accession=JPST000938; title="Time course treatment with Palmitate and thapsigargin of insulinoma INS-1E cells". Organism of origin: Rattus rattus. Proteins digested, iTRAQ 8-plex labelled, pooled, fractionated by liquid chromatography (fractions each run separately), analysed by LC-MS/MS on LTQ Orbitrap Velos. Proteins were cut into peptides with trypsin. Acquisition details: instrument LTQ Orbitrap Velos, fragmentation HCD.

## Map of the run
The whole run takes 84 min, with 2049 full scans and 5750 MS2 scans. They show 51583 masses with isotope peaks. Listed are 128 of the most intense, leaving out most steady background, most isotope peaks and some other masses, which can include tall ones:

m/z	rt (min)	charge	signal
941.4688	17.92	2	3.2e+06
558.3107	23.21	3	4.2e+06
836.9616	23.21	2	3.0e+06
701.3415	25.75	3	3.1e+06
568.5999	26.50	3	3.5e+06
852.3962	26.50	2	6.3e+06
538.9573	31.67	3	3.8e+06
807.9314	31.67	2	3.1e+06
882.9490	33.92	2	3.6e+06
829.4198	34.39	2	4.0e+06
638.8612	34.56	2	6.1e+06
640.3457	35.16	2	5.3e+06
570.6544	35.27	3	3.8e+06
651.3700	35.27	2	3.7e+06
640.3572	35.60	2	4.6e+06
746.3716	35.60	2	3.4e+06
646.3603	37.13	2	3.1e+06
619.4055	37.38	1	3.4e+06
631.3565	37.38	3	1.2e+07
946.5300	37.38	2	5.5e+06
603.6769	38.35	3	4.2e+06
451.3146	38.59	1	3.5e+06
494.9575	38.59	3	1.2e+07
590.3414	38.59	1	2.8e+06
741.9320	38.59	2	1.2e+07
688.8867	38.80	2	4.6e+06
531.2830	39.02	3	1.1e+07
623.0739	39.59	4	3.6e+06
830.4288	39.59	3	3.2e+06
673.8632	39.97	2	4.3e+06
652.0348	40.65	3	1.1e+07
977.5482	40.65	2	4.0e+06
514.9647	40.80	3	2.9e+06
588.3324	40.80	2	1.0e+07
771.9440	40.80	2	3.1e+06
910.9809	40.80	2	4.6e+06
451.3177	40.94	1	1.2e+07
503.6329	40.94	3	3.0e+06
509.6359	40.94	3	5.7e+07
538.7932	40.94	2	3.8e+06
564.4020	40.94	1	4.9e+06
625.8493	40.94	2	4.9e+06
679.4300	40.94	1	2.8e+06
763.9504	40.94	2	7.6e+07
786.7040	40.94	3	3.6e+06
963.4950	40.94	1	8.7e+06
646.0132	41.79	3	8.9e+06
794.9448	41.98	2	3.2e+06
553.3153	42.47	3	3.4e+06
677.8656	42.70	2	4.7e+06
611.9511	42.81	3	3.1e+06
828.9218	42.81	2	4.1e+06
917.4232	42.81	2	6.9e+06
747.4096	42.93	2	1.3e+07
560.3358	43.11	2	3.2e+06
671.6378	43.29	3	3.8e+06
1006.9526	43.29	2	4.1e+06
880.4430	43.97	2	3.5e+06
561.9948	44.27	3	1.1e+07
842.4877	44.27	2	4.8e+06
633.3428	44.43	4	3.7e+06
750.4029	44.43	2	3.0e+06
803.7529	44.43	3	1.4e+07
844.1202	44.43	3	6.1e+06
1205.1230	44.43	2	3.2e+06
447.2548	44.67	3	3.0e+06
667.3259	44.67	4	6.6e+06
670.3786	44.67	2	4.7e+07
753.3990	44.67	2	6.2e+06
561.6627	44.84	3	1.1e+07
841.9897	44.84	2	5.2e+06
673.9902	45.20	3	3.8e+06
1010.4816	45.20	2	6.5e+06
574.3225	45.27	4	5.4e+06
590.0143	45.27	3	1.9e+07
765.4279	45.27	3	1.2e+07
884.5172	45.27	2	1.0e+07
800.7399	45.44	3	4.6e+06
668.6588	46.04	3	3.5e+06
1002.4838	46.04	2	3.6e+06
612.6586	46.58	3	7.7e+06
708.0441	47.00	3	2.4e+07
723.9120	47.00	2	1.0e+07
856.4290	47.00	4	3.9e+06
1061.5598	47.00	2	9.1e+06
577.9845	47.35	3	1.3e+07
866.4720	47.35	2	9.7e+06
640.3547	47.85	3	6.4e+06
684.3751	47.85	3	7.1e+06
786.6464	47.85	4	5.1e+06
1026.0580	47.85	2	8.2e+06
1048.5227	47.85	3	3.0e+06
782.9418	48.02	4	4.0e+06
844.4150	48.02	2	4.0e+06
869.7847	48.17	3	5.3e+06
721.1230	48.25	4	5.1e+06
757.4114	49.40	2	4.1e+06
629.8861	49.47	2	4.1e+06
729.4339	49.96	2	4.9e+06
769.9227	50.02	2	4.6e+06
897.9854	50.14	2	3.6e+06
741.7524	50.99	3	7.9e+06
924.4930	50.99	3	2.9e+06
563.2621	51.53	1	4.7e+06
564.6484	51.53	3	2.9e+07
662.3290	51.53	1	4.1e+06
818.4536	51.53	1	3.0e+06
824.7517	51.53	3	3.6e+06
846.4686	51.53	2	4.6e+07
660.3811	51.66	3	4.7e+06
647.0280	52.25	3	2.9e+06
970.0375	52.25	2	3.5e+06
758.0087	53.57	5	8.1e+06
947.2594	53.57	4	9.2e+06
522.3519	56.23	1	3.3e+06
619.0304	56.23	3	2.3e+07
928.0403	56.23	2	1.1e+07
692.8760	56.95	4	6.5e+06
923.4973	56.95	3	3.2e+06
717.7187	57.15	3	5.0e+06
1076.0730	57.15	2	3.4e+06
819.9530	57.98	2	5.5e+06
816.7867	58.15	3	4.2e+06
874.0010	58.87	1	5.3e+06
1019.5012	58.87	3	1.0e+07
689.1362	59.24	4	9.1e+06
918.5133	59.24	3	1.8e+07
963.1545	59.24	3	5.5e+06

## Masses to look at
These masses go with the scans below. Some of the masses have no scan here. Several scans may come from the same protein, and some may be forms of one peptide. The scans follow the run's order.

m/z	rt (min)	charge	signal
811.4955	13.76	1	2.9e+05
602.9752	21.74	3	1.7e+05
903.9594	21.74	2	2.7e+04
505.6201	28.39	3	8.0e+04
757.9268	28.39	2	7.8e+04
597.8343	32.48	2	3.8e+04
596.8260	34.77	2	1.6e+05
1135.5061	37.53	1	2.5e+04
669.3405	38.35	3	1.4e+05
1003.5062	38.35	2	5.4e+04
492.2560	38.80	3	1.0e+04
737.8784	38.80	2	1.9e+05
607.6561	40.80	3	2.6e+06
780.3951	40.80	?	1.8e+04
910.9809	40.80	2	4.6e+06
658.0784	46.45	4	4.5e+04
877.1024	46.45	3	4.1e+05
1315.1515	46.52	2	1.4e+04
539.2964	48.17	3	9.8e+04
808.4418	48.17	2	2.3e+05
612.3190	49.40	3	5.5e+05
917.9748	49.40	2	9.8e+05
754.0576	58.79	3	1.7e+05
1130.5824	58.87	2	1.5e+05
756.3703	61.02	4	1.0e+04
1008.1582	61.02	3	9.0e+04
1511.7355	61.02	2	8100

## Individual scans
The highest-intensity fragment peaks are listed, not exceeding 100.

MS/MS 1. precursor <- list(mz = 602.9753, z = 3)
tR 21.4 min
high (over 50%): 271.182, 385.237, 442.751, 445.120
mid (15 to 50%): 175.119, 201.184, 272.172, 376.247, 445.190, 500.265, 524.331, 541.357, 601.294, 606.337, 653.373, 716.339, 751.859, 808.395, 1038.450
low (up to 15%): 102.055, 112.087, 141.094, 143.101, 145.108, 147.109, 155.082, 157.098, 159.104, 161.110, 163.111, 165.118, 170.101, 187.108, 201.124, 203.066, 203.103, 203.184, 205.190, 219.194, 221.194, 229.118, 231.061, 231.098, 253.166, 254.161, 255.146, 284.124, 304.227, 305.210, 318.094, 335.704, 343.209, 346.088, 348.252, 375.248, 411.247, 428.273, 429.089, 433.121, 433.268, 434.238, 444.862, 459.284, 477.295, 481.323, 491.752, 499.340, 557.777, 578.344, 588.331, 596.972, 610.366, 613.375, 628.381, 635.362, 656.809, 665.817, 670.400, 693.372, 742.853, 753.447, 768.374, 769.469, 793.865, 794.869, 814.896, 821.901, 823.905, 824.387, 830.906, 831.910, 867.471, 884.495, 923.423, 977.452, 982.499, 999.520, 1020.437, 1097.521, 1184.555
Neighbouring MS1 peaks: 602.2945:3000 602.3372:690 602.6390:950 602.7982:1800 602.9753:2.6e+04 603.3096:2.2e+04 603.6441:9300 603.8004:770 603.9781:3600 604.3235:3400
Fragment matches: 175.12 is y1 +R | 272.17 is y2 +P | 428.27 is y3 +R | 541.36 is y4 +L | 271.18 is y4²⁺ | 670.40 is y5 +E | 335.70 is y5²⁺ | 769.47 is y6 +V | 385.24 is y6²⁺ | 884.50 is y7 +D | 442.75 is y7²⁺ | 999.52 is y8 +D | 500.27 is y8²⁺ | 557.78 is y9²⁺ +D | 601.29 is y10²⁺ +S | 665.82 is y11²⁺ +E | 716.34 is y12²⁺ +T | 376.25 is b1 +(itraq8)-A | 477.30 is b2 +T | 606.34 is b3 +E | 693.37 is b4 +S | 808.40 is b5 +D | 923.42 is b6 +D | 1038.45 is b7 +D | 768.37 is b11²⁺ | 254.16 is y2-H2O | 255.15 is y2-NH3 | 411.25 is y3-NH3 | 524.33 is y4-NH3 | 653.37 is y5-NH3 | 867.47 is y7-NH3 | 434.24 is y7-NH3²⁺ | 982.50 is y8-NH3 | 491.75 is y8-NH3²⁺ | 1097.52 is y9-NH3 | 1184.56 is y10-NH3 | 656.81 is y11-H2O²⁺ | 459.28 is b2-H2O | 588.33 is b3-H2O | 1020.44 is b7-H2O | 348.25 is a1 | 578.34 is a3 | 596.97 is parent-H2O³⁺ | 201.12 is internal VE-CO | 203.07 is internal SD | 203.10 is internal TE-CO | 229.12 is internal VE | 231.06 is internal DD | 231.10 is internal TE | 318.09 is internal SDD | 346.09 is internal DDD | 433.12 is internal SDDD | 102.06 is E immonium | 112.09 is R-NH3 immonium | 305.21 is intact tag
ID: (itraq8)-ATESDDDVELRPR
ID confidence: confident
Other candidates: -
Source protein: Eukaryotic translation initiation factor 2-alpha kinase 3 (Eif2ak3, Q9Z1Z1, Rattus norvegicus)

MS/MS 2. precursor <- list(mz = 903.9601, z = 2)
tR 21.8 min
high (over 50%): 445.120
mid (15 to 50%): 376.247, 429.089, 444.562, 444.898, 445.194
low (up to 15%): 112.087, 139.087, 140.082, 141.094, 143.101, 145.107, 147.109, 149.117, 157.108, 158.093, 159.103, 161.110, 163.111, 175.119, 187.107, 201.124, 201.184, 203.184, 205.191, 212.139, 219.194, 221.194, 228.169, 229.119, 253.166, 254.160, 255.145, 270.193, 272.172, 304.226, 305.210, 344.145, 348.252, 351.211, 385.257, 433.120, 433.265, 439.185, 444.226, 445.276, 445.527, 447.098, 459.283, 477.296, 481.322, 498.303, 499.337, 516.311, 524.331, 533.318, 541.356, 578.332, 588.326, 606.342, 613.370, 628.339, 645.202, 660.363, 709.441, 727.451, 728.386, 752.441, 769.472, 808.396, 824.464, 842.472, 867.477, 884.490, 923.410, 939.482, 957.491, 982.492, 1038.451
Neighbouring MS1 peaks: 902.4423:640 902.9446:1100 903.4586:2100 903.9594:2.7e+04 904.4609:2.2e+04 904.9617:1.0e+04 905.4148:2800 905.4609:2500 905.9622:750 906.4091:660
Same neutral mass as scan 1, in a different charge state and at about the same time. Shared peaks include that scan's b5, b6, b7, y1, y2, y4, y6 and y7.
Fragment matches: 175.12 is y1 +R | 272.17 is y2 +P | 541.36 is y4 +LR | 769.47 is y6 +VE | 884.49 is y7 +D | 376.25 is b1 +(itraq8)-A | 477.30 is b2 +T | 606.34 is b3 +E | 808.40 is b5 +SD | 923.41 is b6 +D | 1038.45 is b7 +D | 157.11 is y1-H2O | 158.09 is y1-NH3 | 254.16 is y2-H2O | 255.15 is y2-NH3 | 524.33 is y4-NH3 | 752.44 is y6-NH3 | 867.48 is y7-NH3 | 982.49 is y8-NH3 | 459.28 is b2-H2O | 588.33 is b3-H2O | 348.25 is a1 | 112.09 is R-NH3 immonium | 305.21 is intact tag
ID: (itraq8)-ATESDDDVELRPR
ID confidence: confident
Other candidates: -
Source protein: Eukaryotic translation initiation factor 2-alpha kinase 3 (Eif2ak3, Q9Z1Z1, Rattus norvegicus)

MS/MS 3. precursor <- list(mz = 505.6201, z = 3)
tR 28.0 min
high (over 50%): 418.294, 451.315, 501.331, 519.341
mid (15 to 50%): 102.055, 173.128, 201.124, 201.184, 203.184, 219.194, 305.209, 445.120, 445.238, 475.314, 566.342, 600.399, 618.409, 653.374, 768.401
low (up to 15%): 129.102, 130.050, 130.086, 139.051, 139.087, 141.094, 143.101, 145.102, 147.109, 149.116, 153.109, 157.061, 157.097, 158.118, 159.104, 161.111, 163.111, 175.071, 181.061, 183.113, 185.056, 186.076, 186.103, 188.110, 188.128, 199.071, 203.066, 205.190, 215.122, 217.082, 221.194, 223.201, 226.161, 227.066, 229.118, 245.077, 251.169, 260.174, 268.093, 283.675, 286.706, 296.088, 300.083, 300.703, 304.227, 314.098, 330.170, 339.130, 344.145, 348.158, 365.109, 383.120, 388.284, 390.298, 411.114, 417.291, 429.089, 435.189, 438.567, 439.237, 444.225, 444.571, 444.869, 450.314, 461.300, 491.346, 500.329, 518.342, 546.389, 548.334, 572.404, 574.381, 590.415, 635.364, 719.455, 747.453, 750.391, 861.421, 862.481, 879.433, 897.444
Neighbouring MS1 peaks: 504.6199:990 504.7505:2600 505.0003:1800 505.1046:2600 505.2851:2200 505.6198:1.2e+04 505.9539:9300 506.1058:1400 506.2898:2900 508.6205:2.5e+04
Fragment matches: 451.32 is y1 +K(itraq8) | 226.16 is y1²⁺ | 566.34 is y2 +D | 283.68 is y2²⁺ | 653.37 is y3 +S | 768.40 is y4 +D | 897.44 is y5 +E | 418.29 is b1 +(itraq8)-I | 519.34 is b2 +T | 618.41 is b3 +V | 747.45 is b4 +E | 862.48 is b5 +D | 548.33 is y2-H2O | 635.36 is y3-H2O | 750.39 is y4-H2O | 879.43 is y5-H2O | 501.33 is b2-H2O | 600.40 is b3-H2O | 390.30 is a1 | 491.35 is a2 | 590.42 is a3 | 719.46 is a4 | 173.13 is internal TV-CO | 175.07 is internal DS-CO | 183.11 is internal TV-H2O | 185.06 is internal DS-H2O | 201.12 is internal TV | 203.07 is internal DS | 217.08 is internal ED-CO | 227.07 is internal ED-H2O | 229.12 is internal VE | 245.08 is internal ED | 330.17 is internal TVE | 344.15 is internal VED | 102.06 is E immonium | 305.21 is intact tag
ID: (itraq8)-ITVEDSDK(itraq8)
ID confidence: confident
Other candidates: -
Source protein: Mitochondrial disaggregase (Clpb, Q9WTT2, Rattus norvegicus)

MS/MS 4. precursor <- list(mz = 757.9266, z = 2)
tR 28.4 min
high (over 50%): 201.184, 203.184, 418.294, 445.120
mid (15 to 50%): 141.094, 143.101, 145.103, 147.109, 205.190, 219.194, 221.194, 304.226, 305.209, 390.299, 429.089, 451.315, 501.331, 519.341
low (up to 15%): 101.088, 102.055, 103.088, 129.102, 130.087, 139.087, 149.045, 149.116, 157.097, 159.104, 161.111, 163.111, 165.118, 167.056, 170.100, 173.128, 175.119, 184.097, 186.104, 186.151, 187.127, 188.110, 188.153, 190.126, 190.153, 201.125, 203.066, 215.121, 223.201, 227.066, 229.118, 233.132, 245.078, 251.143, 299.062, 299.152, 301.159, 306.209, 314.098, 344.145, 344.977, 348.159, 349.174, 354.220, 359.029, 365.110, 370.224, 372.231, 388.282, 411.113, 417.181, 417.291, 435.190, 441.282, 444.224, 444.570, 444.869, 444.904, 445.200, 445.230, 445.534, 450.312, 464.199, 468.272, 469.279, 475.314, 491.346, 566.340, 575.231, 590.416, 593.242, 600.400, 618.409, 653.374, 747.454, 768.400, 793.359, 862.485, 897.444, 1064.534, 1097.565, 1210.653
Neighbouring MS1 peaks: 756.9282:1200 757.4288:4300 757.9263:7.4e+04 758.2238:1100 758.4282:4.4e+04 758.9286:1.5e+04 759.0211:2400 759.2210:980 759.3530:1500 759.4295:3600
Same neutral mass as scan 3, in a different charge state and at about the same time. The peaks in common include scan 3's b3, b4, b5, y1, y2, y3, y4 and y5.
Fragment matches: 451.32 is y1 +K(itraq8) | 566.34 is y2 +D | 653.37 is y3 +S | 768.40 is y4 +D | 897.44 is y5 +E | 1097.57 is y7 +TV | 418.29 is b1 +(itraq8)-I | 519.34 is b2 +T | 618.41 is b3 +V | 747.45 is b4 +E | 862.49 is b5 +D | 1064.53 is b7 +SD | 501.33 is b2-H2O | 600.40 is b3-H2O | 390.30 is a1 | 491.35 is a2 | 590.42 is a3 | 344.15 is internal VED | 102.06 is E immonium | 305.21 is intact tag | 306.21 is intact tag M+1
ID: (itraq8)-ITVEDSDK(itraq8)
ID confidence: confident
Other candidates: -
Source protein: Mitochondrial disaggregase (Clpb, Q9WTT2, Rattus norvegicus)

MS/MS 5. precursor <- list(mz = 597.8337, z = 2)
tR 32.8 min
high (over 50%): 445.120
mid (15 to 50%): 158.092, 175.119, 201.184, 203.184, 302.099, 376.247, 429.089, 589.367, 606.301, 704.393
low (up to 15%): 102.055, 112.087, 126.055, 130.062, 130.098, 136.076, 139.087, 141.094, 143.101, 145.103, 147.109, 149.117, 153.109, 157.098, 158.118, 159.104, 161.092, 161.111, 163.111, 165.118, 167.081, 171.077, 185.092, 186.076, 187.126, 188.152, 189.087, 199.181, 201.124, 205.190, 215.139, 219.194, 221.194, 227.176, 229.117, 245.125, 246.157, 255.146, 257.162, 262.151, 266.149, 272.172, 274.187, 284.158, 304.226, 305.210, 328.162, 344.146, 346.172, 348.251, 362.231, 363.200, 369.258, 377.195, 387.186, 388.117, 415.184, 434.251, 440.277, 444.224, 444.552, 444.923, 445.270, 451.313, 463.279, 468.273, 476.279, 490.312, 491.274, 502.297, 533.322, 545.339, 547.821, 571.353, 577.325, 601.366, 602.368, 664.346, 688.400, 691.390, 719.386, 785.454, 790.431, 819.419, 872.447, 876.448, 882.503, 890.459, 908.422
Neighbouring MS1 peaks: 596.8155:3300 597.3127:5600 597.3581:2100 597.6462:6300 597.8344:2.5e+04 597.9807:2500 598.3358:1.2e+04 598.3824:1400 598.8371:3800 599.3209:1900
Fragment matches: 175.12 is y1 +R | 262.15 is y2 +S | 363.20 is y3 +T | 476.28 is y4 +I | 589.37 is y5 +L | 704.39 is y6 +D | 819.42 is y7 +D | 376.25 is b1 +(itraq8)-A | 491.27 is b2 +D | 606.30 is b3 +D | 719.39 is b4 +L | 158.09 is y1-NH3 | 245.13 is y2-NH3 | 346.17 is y3-NH3 | 571.35 is y5-H2O | 348.25 is a1 | 463.28 is a2 | 691.39 is a4 | 344.15 is internal DDL | 112.09 is R-NH3 immonium | 305.21 is intact tag
ID: (itraq8)-ADDLITSR
ID confidence: confident
Other candidates: -
Source protein: INO80 complex subunit D (Ino80d, D3ZTM2, Rattus norvegicus)

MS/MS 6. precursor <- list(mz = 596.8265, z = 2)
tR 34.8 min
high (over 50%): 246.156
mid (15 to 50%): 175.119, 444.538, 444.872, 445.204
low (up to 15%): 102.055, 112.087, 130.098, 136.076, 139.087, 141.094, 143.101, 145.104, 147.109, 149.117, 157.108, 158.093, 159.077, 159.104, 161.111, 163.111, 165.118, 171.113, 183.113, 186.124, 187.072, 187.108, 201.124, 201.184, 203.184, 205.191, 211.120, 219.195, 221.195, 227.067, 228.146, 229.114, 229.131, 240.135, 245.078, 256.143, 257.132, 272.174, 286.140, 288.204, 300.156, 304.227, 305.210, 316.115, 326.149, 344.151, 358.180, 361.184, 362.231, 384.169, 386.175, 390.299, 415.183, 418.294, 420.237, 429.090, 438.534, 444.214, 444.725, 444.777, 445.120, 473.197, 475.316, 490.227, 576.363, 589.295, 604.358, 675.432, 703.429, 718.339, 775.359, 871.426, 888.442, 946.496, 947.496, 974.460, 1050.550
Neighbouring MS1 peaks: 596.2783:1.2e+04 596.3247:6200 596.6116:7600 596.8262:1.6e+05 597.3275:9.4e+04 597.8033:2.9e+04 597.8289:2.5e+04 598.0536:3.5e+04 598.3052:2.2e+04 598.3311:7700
Fragment matches: 175.12 is y1 +R | 246.16 is y2 +A | 361.18 is y3 +D | 490.23 is y4 +E | 589.30 is y5 +V | 718.34 is y6 +E | 775.36 is y7 +G | 418.29 is b1 +(itraq8)-L | 475.32 is b2 +G | 604.36 is b3 +E | 703.43 is b4 +V | 947.50 is b6 +ED | 157.11 is y1-H2O | 158.09 is y1-NH3 | 228.15 is y2-H2O | 229.13 is y2-NH3 | 473.20 is y4-NH3 | 390.30 is a1 | 576.36 is a3 | 675.43 is a4 | 159.08 is internal GE-CO | 187.07 is internal GE | 201.12 is internal EV-CO | 227.07 is internal ED-H2O | 229.11 is internal EV | 245.08 is internal ED | 286.14 is internal GEV | 316.12 is internal EDA | 344.15 is internal VED | 415.18 is internal GEVE | 102.06 is E immonium | 112.09 is R-NH3 immonium | 305.21 is intact tag
ID: (itraq8)-LGEVEDAR
ID confidence: confident
Other candidates: -
Source protein: Rhomboid domain containing 2 (Rhbdd2, D3ZQG3, Rattus norvegicus)

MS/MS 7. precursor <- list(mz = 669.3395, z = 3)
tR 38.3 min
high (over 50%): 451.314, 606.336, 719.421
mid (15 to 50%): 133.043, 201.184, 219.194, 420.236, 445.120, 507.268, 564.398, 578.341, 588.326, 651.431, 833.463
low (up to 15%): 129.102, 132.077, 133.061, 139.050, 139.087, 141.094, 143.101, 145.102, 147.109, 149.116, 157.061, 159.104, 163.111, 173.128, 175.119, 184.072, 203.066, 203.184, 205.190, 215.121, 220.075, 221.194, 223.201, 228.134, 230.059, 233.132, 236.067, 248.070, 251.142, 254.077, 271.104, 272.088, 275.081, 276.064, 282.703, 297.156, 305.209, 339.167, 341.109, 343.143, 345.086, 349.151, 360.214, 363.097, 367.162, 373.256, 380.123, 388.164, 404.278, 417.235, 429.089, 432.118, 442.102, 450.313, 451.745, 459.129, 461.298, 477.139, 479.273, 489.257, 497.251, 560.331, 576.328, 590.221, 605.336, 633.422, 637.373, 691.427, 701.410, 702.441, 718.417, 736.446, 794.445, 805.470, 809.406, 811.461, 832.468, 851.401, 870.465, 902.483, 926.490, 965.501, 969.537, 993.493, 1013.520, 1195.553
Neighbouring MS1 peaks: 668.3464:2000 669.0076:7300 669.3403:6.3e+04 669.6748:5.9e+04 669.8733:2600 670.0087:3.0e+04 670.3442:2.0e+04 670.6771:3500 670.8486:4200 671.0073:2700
Fragment matches: 451.31 is y1 +K(itraq8) | 564.40 is y2 +I | 282.70 is y2²⁺ | 651.43 is y3 +S | 811.46 is y4 +C(cam) | 926.49 is y5 +D | 1013.52 is y6 +S | 420.24 is b1 +(itraq8)-D | 507.27 is b2 +S | 606.34 is b3 +V | 719.42 is b4 +L | 833.46 is b5 +N | 993.49 is b6 +C(cam) | 1195.55 is b8 +SD | 633.42 is y3-H2O | 794.45 is y4-NH3 | 489.26 is b2-H2O | 588.33 is b3-H2O | 701.41 is b4-H2O | 479.27 is a2 | 578.34 is a3 | 691.43 is a4 | 805.47 is a5 | 965.50 is a6 | 203.07 is internal SD | 220.08 is internal C(cam)S-CO | 228.13 is internal LN | 230.06 is internal C(cam)S-H2O | 248.07 is internal C(cam)S | 275.08 is internal NC(cam) | 276.06 is internal DC(cam) | 345.09 is internal C(cam)SD-H2O | 363.10 is internal C(cam)SD | 388.16 is internal LNC(cam) | 477.14 is internal NC(cam)SD | 133.04 is C(cam) immonium | 305.21 is intact tag
ID: (itraq8)-DSVLNC(cam)SDC(cam)SIK(itraq8)
ID confidence: confident
Other candidates: -
Source protein: Tudor domain-containing protein 7 (Tdrd7, Q9R1R4, Rattus norvegicus)

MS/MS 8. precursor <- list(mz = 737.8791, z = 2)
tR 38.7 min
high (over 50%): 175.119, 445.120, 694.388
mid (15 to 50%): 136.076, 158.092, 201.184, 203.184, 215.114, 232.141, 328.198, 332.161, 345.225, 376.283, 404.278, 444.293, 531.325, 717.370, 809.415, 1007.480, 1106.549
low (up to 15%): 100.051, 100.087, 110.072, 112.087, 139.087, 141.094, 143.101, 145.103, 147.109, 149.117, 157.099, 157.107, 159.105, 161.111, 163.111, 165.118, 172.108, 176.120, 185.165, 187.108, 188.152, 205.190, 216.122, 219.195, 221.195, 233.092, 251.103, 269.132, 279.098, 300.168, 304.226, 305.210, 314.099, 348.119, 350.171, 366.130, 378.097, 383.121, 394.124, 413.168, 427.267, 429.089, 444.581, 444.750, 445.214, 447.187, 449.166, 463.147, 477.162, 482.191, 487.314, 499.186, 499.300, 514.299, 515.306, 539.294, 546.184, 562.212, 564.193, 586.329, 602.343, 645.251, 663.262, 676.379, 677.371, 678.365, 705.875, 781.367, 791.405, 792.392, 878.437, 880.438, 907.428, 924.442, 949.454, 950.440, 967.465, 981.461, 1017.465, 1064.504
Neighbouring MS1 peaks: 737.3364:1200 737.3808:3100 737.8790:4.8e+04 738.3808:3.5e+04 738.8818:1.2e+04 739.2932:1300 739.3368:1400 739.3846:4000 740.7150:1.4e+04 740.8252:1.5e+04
Fragment matches: 175.12 is y1 +R | 232.14 is y2 +G | 345.23 is y3 +I | 444.29 is y4 +V | 531.33 is y5 +S | 694.39 is y6 +Y | 809.42 is y7 +D | 924.44 is y8 +D | 404.28 is b1 +(itraq8)-V | 781.37 is b4 +M(ox)DD | 157.11 is y1-H2O | 158.09 is y1-NH3 | 215.11 is y2-NH3 | 328.20 is y3-NH3 | 427.27 is y4-NH3 | 514.30 is y5-NH3 | 676.38 is y6-H2O | 791.41 is y7-H2O | 792.39 is y7-NH3 | 1007.48 is y9-CH4SO | 487.31 is b2-CH4SO | 602.34 is b3-CH4SO | 717.37 is b4-CH4SO | 880.44 is b5-CH4SO | 967.47 is b6-CH4SO | 376.28 is a1 | 705.88 is parent-CH4SO²⁺ | 187.11 is internal SV | 233.09 is internal YS-H2O | 251.10 is internal YS | 279.10 is internal DY | 332.16 is internal YSV-H2O | 348.12 is internal DYS-H2O | 350.17 is internal YSV | 366.13 is internal DYS | 378.10 is internal M(ox)DD | 394.12 is internal DDY | 112.09 is R-NH3 immonium | 136.08 is Y immonium | 305.21 is intact tag | 176.12 is y1 M+1 | 677.37 is y6-H2O M+1 | 678.37 is y6-H2O M+2
ID: (itraq8)-VM(ox)DDYSVIGR
ID confidence: confident
Other candidates: -
Source protein: Selenocysteine-specific elongation factor (Eefsec, A0A8I6AN39, Rattus norvegicus)

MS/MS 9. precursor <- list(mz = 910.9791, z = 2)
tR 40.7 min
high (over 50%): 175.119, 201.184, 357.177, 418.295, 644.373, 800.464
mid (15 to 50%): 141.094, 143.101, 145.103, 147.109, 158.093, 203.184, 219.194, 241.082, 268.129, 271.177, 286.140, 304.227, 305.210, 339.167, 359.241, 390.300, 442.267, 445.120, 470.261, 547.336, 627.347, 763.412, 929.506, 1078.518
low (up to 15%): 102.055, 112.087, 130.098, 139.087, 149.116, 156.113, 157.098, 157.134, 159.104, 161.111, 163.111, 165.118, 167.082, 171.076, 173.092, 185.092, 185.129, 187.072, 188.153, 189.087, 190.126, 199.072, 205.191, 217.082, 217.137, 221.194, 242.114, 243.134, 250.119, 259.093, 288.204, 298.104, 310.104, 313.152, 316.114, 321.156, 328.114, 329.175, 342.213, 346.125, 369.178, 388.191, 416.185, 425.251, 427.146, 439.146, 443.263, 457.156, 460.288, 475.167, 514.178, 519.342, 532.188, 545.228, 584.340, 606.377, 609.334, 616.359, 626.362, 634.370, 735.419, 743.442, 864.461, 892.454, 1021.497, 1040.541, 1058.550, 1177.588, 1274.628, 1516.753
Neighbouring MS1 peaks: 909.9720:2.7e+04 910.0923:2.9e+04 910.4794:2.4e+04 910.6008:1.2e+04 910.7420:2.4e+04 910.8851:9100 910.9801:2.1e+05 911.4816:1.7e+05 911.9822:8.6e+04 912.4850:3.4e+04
Fragment matches: 175.12 is y1 +R | 288.20 is y2 +I | 359.24 is y3 +A | 460.29 is y4 +T | 644.37 is y6 +PS | 743.44 is y7 +V | 800.46 is y8 +G | 929.51 is y9 +E | 1058.55 is y10 +E | 418.30 is b1 +(itraq8)-L | 547.34 is b2 +E | 634.37 is b3 +S | 763.41 is b4 +E | 892.45 is b5 +E | 1021.50 is b6 +E | 1078.52 is b7 +G | 1177.59 is b8 +V | 1274.63 is b9 +P | 158.09 is y1-NH3 | 271.18 is y2-NH3 | 342.21 is y3-NH3 | 443.26 is y4-NH3 | 626.36 is y6-H2O | 627.35 is y6-NH3 | 1040.54 is y10-H2O | 616.36 is b3-H2O | 390.30 is a1 | 519.34 is a2 | 606.38 is a3 | 735.42 is a4 | 864.46 is a5 | 157.10 is internal GV | 157.13 is internal AI-CO | 167.08 is internal PS-H2O | 171.08 is internal ST-H2O | 173.09 is internal TA | 185.09 is internal PS | 185.13 is internal AI | 187.07 is internal EG | 189.09 is internal ST | 199.07 is internal ES-H2O | 217.08 is internal ES | 241.08 is internal EE-H2O | 259.09 is internal EE | 268.13 is internal EGV-H2O | 286.14 is internal EGV | 298.10 is internal EEG-H2O | 316.11 is internal EEG | 328.11 is internal ESE-H2O | 346.13 is internal ESE | 357.18 is internal PSTA | 470.26 is internal PSTAI | 475.17 is internal ESEE | 102.06 is E immonium | 112.09 is R-NH3 immonium | 305.21 is intact tag
ID: (itraq8)-LESEEEGVPSTAIR
ID confidence: confident
Other candidates: -
Source protein: Cyclin-dependent kinase 1 (Cdk1, P39951, Rattus norvegicus)

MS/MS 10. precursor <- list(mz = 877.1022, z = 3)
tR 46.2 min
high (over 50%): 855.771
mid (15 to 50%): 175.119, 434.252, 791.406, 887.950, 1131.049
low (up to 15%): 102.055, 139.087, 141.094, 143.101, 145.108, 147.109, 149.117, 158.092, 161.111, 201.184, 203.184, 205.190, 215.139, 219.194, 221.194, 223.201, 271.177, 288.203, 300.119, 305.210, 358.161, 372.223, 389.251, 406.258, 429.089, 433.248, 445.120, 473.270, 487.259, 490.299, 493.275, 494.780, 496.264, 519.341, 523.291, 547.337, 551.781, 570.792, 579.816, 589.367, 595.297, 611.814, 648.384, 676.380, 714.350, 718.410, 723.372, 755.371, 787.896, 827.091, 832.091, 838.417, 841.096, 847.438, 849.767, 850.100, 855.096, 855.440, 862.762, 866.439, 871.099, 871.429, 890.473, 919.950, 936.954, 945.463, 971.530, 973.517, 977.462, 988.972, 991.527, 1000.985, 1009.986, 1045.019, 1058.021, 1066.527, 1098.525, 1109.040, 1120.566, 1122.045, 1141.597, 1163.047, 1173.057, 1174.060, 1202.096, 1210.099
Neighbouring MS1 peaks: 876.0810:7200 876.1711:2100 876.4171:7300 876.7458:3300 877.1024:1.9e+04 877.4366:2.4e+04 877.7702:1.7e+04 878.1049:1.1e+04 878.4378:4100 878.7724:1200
Fragment matches: 175.12 is y1 +R | 288.20 is y2 +L | 389.25 is y3 +T | 490.30 is y4 +T | 589.37 is y5 +V | 718.41 is y6 +E | 494.78 is y8²⁺ +NR | 611.81 is y10²⁺ +SM(ox) | 755.37 is y13²⁺ +SAE | 919.95 is y16²⁺ +VTE | 977.46 is y17²⁺ +D | 1098.53 is y19²⁺ +LE | 434.25 is b1 +(itraq8)-E | 547.34 is b2 +L | 676.38 is b3 +E | 791.41 is b4 +D | 890.47 is b5 +V | 991.53 is b6 +T | 1120.57 is b7 +E | 158.09 is y1-NH3 | 271.18 is y2-NH3 | 372.22 is y3-NH3 | 473.27 is y4-NH3 | 971.53 is y8-NH3 | 579.82 is y10-CH4SO²⁺ | 723.37 is y13-CH4SO²⁺ | 887.95 is y16-CH4SO²⁺ | 945.46 is y17-CH4SO²⁺ | 1066.53 is y19-CH4SO²⁺ | 973.52 is b6-H2O | 1163.05 is b18-NH3²⁺ | 406.26 is a1 | 519.34 is a2 | 648.38 is a3 | 855.77 is parent-CH4SO³⁺ | 871.10 is parent-H2O³⁺ | 871.43 is parent-NH3³⁺ | 358.16 is internal LED | 102.06 is E immonium | 305.21 is intact tag
ID: (itraq8)-ELEDVTESAESM(ox)NREVTTLR
ID confidence: confident
Other candidates: -
Source protein: Myosin heavy chain 14 (Myh14, F1LNF0, Rattus norvegicus)

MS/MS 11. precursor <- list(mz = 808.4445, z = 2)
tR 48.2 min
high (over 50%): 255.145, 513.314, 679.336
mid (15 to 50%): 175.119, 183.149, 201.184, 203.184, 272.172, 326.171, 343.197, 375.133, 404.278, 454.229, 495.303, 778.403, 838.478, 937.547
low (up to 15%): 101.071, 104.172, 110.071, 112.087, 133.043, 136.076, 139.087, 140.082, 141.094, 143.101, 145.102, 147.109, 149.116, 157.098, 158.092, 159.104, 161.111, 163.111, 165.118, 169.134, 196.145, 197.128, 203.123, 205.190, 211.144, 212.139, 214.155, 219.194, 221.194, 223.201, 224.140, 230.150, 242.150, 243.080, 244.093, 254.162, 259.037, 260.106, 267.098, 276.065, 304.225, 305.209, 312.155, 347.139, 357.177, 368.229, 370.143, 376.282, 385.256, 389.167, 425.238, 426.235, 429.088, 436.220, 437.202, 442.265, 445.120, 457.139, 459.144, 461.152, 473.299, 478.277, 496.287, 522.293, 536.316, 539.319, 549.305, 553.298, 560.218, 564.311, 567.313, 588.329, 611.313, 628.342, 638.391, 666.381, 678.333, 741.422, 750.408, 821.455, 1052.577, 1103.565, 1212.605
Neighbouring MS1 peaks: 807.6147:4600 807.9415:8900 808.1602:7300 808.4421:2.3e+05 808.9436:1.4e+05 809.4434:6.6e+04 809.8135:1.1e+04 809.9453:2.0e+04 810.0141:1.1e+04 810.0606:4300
Fragment matches: 175.12 is y1 +R | 272.17 is y2 +P | 385.26 is y3 +L | 513.31 is y4 +Q | 628.34 is y5 +D | 741.42 is y6 +L | 838.48 is y7 +P | 937.55 is y8 +V | 1052.58 is y9 +D | 1212.61 is y10 +C(cam) | 404.28 is b1 +(itraq8)-V | 564.31 is b2 +C(cam) | 679.34 is b3 +D | 778.40 is b4 +V | 1103.57 is b7 +PLD | 158.09 is y1-NH3 | 254.16 is y2-H2O | 255.15 is y2-NH3 | 368.23 is y3-NH3 | 495.30 is y4-H2O | 496.29 is y4-NH3 | 611.31 is y5-NH3 | 821.46 is y7-NH3 | 376.28 is a1 | 536.32 is a2 | 750.41 is a4 | 169.13 is internal VP-CO | 183.15 is internal PL-CO | 197.13 is internal VP | 211.14 is internal PL | 214.16 is internal QL-CO | 242.15 is internal QL | 244.09 is internal DQ | 276.07 is internal C(cam)D | 312.16 is internal DVP | 326.17 is internal PLD | 357.18 is internal LDQ | 375.13 is internal C(cam)DV | 425.24 is internal DVPL | 454.23 is internal PLDQ | 567.31 is internal PLDQL | 101.07 is Q immonium | 112.09 is R-NH3 immonium | 133.04 is C(cam) immonium | 305.21 is intact tag
ID: (itraq8)-VC(cam)DVPLDQLPR
ID confidence: confident
Other candidates: -
Source protein: Phosphoglycerate mutase (Bpgm, Q7TP58, Rattus norvegicus)

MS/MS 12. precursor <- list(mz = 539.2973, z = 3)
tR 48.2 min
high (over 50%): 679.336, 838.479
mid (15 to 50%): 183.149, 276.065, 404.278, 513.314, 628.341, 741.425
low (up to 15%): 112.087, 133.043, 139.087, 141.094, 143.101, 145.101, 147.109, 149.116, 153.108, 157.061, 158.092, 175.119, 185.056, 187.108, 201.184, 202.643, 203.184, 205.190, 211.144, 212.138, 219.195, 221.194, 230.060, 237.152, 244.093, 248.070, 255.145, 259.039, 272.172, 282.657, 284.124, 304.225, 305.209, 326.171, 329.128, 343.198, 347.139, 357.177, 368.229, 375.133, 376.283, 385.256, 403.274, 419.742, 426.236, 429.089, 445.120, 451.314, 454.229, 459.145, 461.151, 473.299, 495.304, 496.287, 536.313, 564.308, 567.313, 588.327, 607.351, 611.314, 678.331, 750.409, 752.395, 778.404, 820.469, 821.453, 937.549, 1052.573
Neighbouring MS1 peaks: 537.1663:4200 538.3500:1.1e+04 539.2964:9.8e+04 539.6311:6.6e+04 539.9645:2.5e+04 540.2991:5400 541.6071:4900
Same neutral mass as scan 11, at another charge and at about the same time. The peaks in common include that scan's y2, y3, y4, y5, y6, y7, y8 and y9.
Fragment matches: 175.12 is y1 +R | 272.17 is y2 +P | 385.26 is y3 +L | 513.31 is y4 +Q | 628.34 is y5 +D | 741.43 is y6 +L | 838.48 is y7 +P | 419.74 is y7²⁺ | 937.55 is y8 +V | 1052.57 is y9 +D | 404.28 is b1 +(itraq8)-V | 564.31 is b2 +C(cam) | 679.34 is b3 +D | 778.40 is b4 +V | 158.09 is y1-NH3 | 255.15 is y2-NH3 | 368.23 is y3-NH3 | 495.30 is y4-H2O | 496.29 is y4-NH3 | 611.31 is y5-NH3 | 820.47 is y7-H2O | 821.45 is y7-NH3 | 376.28 is a1 | 536.31 is a2 | 750.41 is a4 | 183.15 is internal PL-CO | 211.14 is internal PL | 244.09 is internal DQ | 248.07 is internal C(cam)D-CO | 276.07 is internal C(cam)D | 326.17 is internal PLD | 357.18 is internal LDQ | 375.13 is internal C(cam)DV | 454.23 is internal PLDQ | 567.31 is internal PLDQL | 112.09 is R-NH3 immonium | 133.04 is C(cam) immonium | 305.21 is intact tag
ID: (itraq8)-VC(cam)DVPLDQLPR
ID confidence: confident
Other candidates: -
Source protein: Phosphoglycerate mutase (Bpgm, Q7TP58, Rattus norvegicus)

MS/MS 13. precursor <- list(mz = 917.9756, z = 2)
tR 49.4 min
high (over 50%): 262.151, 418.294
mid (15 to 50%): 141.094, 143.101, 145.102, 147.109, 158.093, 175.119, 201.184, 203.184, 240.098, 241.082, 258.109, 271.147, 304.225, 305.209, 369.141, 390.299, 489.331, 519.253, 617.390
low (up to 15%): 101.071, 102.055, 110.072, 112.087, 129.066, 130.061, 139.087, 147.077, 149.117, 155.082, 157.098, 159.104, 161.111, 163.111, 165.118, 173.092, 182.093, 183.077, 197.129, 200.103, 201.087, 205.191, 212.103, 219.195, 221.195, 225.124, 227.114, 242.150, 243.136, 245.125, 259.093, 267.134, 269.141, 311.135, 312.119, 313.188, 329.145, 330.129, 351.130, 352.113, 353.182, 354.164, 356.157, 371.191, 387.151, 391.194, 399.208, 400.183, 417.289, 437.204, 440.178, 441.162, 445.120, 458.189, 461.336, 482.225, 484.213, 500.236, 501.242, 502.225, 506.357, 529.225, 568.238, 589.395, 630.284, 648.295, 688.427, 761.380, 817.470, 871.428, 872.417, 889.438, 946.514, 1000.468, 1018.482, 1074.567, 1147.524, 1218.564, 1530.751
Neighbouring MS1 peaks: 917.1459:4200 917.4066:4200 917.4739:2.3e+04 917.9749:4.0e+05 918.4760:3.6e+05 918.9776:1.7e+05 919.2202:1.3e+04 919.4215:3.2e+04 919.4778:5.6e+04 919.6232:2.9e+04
Fragment matches: 175.12 is y1 +R | 262.15 is y2 +S | 391.19 is y3 +E | 519.25 is y4 +Q | 648.30 is y5 +E | 761.38 is y6 +L | 889.44 is y7 +Q | 1018.48 is y8 +E | 1147.52 is y9 +E | 1218.56 is y10 +A | 418.29 is b1 +(itraq8)-L | 489.33 is b2 +A | 617.39 is b3 +Q | 688.43 is b4 +A | 817.47 is b5 +E | 946.51 is b6 +E | 1074.57 is b7 +Q | 158.09 is y1-NH3 | 245.13 is y2-NH3 | 501.24 is y4-H2O | 502.23 is y4-NH3 | 630.28 is y5-H2O | 871.43 is y7-H2O | 872.42 is y7-NH3 | 1000.47 is y8-H2O | 390.30 is a1 | 461.34 is a2 | 589.40 is a3 | 173.09 is internal AE-CO | 183.08 is internal AE-H2O | 200.10 is internal AQ | 201.09 is internal AE | 225.12 is internal LE-H2O | 240.10 is internal EQ-H2O | 241.08 is internal EE-H2O | 242.15 is internal QL | 243.14 is internal LE | 258.11 is internal EQ | 259.09 is internal EE | 311.14 is internal QAE-H2O | 312.12 is internal AEE-H2O | 329.15 is internal QAE | 330.13 is internal AEE | 353.18 is internal EQL-H2O | 369.14 is internal EEQ-H2O | 371.19 is internal EQL | 387.15 is internal EEQ | 400.18 is internal AQAE | 458.19 is internal QAEE | 500.24 is internal EEQL | 101.07 is Q immonium | 102.06 is E immonium | 112.09 is R-NH3 immonium | 305.21 is intact tag
ID: (itraq8)-LAQAEEQLEQESR
ID confidence: confident
Other candidates: -
Source protein: Myosin heavy chain 14 (Myh14, F1LNF0, Rattus norvegicus)

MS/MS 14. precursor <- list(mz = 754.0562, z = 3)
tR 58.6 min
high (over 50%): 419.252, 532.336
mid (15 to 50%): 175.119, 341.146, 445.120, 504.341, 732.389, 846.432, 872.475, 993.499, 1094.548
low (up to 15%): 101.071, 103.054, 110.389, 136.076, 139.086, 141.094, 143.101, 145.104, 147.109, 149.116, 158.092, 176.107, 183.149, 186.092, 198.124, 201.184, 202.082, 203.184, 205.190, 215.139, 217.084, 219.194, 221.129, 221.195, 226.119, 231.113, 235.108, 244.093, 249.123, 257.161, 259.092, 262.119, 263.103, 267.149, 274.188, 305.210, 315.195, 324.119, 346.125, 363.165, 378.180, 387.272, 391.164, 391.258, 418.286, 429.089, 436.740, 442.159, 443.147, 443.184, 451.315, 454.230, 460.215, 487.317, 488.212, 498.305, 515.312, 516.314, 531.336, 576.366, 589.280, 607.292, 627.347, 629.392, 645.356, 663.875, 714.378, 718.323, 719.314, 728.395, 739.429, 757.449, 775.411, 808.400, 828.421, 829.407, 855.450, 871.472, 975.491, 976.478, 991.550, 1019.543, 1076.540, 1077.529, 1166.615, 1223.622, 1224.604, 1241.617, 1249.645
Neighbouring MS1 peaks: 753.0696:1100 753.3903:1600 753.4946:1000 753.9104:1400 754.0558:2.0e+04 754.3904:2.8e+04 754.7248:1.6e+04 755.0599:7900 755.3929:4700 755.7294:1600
Fragment matches: 175.12 is y1 +R | 274.19 is y2 +V | 387.27 is y3 +I | 516.31 is y4 +E | 645.36 is y5 +E | 732.39 is y6 +S | 846.43 is y7 +N | 993.50 is y8 +F | 1094.55 is y9 +T | 1241.62 is y10 +F | 419.25 is b1 +(itraq8)-N | 532.34 is b2 +I | 629.39 is b3 +P | 757.45 is b4 +Q | 872.48 is b5 +D | 1019.54 is b6 +F | 1166.62 is b7 +F | 158.09 is y1-NH3 | 257.16 is y2-NH3 | 498.31 is y4-H2O | 627.35 is y5-H2O | 714.38 is y6-H2O | 828.42 is y7-H2O | 829.41 is y7-NH3 | 975.49 is y8-H2O | 976.48 is y8-NH3 | 1076.54 is y9-H2O | 1077.53 is y9-NH3 | 515.31 is b2-NH3 | 855.45 is b5-NH3 | 1249.65 is b8-H2O | 391.26 is a1 | 504.34 is a2 | 991.55 is a6 | 198.12 is internal PQ-CO | 202.08 is internal NS | 217.08 is internal SE | 221.13 is internal FT-CO | 226.12 is internal PQ | 231.11 is internal FT-H2O | 235.11 is internal DF-CO | 244.09 is internal QD | 249.12 is internal FT | 259.09 is internal EE | 262.12 is internal FN | 263.10 is internal DF | 341.15 is internal PQD | 346.13 is internal SEE | 363.17 is internal TFN | 391.16 is internal QDF | 454.23 is internal IPQD | 488.21 is internal PQDF | 101.07 is Q immonium | 305.21 is intact tag
ID: (itraq8)-NIPQDFFTFNSEEIVR
ID confidence: confident
Other candidates: -
Source protein: Ectonucleotide pyrophosphatase/phosphodiesterase family member 3 (Enpp3, P97675, Rattus norvegicus)

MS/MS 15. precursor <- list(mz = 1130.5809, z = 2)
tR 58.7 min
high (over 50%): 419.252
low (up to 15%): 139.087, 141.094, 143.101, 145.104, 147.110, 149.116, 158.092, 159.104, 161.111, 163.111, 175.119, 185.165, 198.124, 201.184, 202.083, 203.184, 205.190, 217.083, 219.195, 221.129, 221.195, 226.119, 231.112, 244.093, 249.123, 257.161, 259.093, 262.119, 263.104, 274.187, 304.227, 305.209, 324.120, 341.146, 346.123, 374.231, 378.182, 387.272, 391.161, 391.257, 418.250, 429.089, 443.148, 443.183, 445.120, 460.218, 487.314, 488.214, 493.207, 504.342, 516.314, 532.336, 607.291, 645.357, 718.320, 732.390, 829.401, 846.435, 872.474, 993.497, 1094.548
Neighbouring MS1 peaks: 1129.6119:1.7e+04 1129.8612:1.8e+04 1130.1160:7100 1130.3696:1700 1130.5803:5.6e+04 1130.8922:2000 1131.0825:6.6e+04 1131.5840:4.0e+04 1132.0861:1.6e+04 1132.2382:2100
The same neutral mass as scan 14, in a different charge state and at about the same time. Shared peaks include that scan's y2, y3, y4, y5, y6, y7, y8 and y9.
Fragment matches: 175.12 is y1 +R | 274.19 is y2 +V | 387.27 is y3 +I | 516.31 is y4 +E | 645.36 is y5 +E | 732.39 is y6 +S | 846.44 is y7 +N | 993.50 is y8 +F | 1094.55 is y9 +T | 419.25 is b1 +(itraq8)-N | 532.34 is b2 +I | 872.47 is b5 +PQD | 158.09 is y1-NH3 | 257.16 is y2-NH3 | 829.40 is y7-NH3 | 391.26 is a1 | 504.34 is a2 | 198.12 is internal PQ-CO | 202.08 is internal NS | 217.08 is internal SE | 221.13 is internal FT-CO | 226.12 is internal PQ | 231.11 is internal FT-H2O | 244.09 is internal QD | 249.12 is internal FT | 259.09 is internal EE | 262.12 is internal FN | 263.10 is internal DF | 341.15 is internal PQD | 346.12 is internal SEE | 391.16 is internal QDF | 488.21 is internal PQDF | 305.21 is intact tag
ID: (itraq8)-NIPQDFFTFNSEEIVR
ID confidence: confident
Other candidates: -
Source protein: Ectonucleotide pyrophosphatase/phosphodiesterase family member 3 (Enpp3, P97675, Rattus norvegicus)

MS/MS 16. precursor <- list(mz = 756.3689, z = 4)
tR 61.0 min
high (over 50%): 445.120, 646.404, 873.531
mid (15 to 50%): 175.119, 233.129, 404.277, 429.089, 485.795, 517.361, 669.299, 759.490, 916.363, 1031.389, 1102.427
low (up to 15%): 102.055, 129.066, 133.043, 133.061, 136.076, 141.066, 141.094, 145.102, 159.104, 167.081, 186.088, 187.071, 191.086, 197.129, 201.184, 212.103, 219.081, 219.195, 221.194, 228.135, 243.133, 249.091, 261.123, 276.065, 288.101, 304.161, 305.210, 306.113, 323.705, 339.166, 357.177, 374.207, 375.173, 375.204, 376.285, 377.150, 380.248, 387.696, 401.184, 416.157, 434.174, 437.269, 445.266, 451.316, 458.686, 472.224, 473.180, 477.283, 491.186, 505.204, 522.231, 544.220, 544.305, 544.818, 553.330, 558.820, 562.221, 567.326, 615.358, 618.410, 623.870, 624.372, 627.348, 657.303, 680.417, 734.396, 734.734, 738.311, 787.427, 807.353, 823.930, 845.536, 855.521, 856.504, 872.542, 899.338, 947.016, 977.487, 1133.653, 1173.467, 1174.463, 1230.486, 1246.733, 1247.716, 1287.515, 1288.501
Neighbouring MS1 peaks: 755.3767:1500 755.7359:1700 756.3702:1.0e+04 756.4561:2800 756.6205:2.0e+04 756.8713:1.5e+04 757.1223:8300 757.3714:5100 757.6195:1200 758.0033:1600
Fragment matches: 175.12 is y1 +R | 304.16 is y2 +E | 522.23 is y3 +W(diox) | 669.30 is y4 +F | 916.36 is y6 +C(cam)S | 458.69 is y6²⁺ | 1031.39 is y7 +D | 1102.43 is y8 +A | 1173.47 is y9 +A | 1230.49 is y10 +G | 1287.52 is y11 +G | 404.28 is b1 +(itraq8)-V | 517.36 is b2 +I | 646.40 is b3 +E | 759.49 is b4 +I | 873.53 is b5 +N | 1133.65 is b7 +PY | 1246.73 is b8 +L | 505.20 is y3-NH3 | 899.34 is y6-NH3 | 855.52 is b5-H2O | 856.50 is b5-NH3 | 376.29 is a1 | 618.41 is a3 | 845.54 is a5 | 129.07 is internal AG | 186.09 is internal AGG | 187.07 is internal AD | 191.09 is internal M(ox)A-CO | 212.10 is internal NP | 219.08 is internal M(ox)A | 228.14 is internal IN | 233.13 is internal PY-CO | 243.13 is internal IE | 249.09 is internal TM(ox) | 261.12 is internal PY | 276.07 is internal DC(cam) | 288.10 is internal GTM(ox)-H2O | 306.11 is internal GTM(ox) | 339.17 is internal EIN-H2O | 357.18 is internal EIN | 374.21 is internal PYL | 377.15 is internal GTM(ox)A | 544.31 is internal PYLLG | 102.06 is E immonium | 133.04 is C(cam) immonium | 136.08 is Y immonium | 305.21 is intact tag | 375.20 is internal PYL M+1 | 1174.46 is y9 M+1 | 1247.72 is b8 M+1 | 1288.50 is y11 M+1
ID: (itraq8)-VIEINPYLLGTM(ox)AGGAADC(cam)SFW(diox)ER
ID confidence: fairly confident
Other candidates: -
Source protein: Proteasome subunit beta type-5 (Psmb5, P28075, Rattus norvegicus)

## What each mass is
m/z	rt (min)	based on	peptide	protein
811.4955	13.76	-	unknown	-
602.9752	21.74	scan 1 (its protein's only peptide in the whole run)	(itraq8)-ATESDDDVELRPR	Eif2ak3 (rests on one peptide)
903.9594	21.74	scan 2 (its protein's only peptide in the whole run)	(itraq8)-ATESDDDVELRPR	Eif2ak3 (rests on one peptide)
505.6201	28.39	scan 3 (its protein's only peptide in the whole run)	(itraq8)-ITVEDSDK(itraq8)	Clpb (rests on one peptide)
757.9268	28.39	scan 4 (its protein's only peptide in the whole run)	(itraq8)-ITVEDSDK(itraq8)	Clpb (rests on one peptide)
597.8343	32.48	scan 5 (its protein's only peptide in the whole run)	(itraq8)-ADDLITSR	Ino80d (rests on one peptide)
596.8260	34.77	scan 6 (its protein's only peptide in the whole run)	(itraq8)-LGEVEDAR	Rhbdd2 (rests on one peptide)
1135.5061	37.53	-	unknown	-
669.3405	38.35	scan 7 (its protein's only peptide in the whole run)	(itraq8)-DSVLNC(cam)SDC(cam)SIK(itraq8)	Tdrd7 (rests on one peptide)
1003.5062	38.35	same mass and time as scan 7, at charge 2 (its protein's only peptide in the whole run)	(itraq8)-DSVLNC(cam)SDC(cam)SIK(itraq8)	Tdrd7 (rests on one peptide)
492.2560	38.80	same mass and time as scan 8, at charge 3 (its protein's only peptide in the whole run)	(itraq8)-VM(ox)DDYSVIGR	Eefsec (rests on one peptide)
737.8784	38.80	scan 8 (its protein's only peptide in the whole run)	(itraq8)-VM(ox)DDYSVIGR	Eefsec (rests on one peptide)
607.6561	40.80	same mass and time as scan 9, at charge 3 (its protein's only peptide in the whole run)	(itraq8)-LESEEEGVPSTAIR	Cdk1 (rests on one peptide)
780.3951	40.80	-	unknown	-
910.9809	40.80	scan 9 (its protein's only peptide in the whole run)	(itraq8)-LESEEEGVPSTAIR	Cdk1 (rests on one peptide)
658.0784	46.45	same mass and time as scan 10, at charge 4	(itraq8)-ELEDVTESAESM(ox)NREVTTLR	Myh14
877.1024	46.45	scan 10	(itraq8)-ELEDVTESAESM(ox)NREVTTLR	Myh14
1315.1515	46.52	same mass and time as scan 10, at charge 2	(itraq8)-ELEDVTESAESM(ox)NREVTTLR	Myh14
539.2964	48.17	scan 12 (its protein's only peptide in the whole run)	(itraq8)-VC(cam)DVPLDQLPR	Bpgm (rests on one peptide)
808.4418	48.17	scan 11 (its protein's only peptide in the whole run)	(itraq8)-VC(cam)DVPLDQLPR	Bpgm (rests on one peptide)
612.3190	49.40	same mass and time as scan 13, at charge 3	(itraq8)-LAQAEEQLEQESR	Myh14
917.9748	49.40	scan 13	(itraq8)-LAQAEEQLEQESR	Myh14
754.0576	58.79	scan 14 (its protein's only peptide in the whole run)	(itraq8)-NIPQDFFTFNSEEIVR	Enpp3 (rests on one peptide)
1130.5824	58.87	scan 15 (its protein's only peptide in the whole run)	(itraq8)-NIPQDFFTFNSEEIVR	Enpp3 (rests on one peptide)
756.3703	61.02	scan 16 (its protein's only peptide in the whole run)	(itraq8)-VIEINPYLLGTM(ox)AGGAADC(cam)SFW(diox)ER	Psmb5 (rests on one peptide)
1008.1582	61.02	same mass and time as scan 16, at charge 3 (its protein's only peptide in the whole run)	(itraq8)-VIEINPYLLGTM(ox)AGGAADC(cam)SFW(diox)ER	Psmb5 (rests on one peptide)
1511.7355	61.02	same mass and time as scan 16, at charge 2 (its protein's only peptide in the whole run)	(itraq8)-VIEINPYLLGTM(ox)AGGAADC(cam)SFW(diox)ER	Psmb5 (rests on one peptide)

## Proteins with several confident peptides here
- Scans 10 and 13: 2 peptides of Myosin heavy chain 14 (Myh14, F1LNF0, Rattus norvegicus). These scans cover residues 1857-1869 and 1940-1959 of its 2013 residues.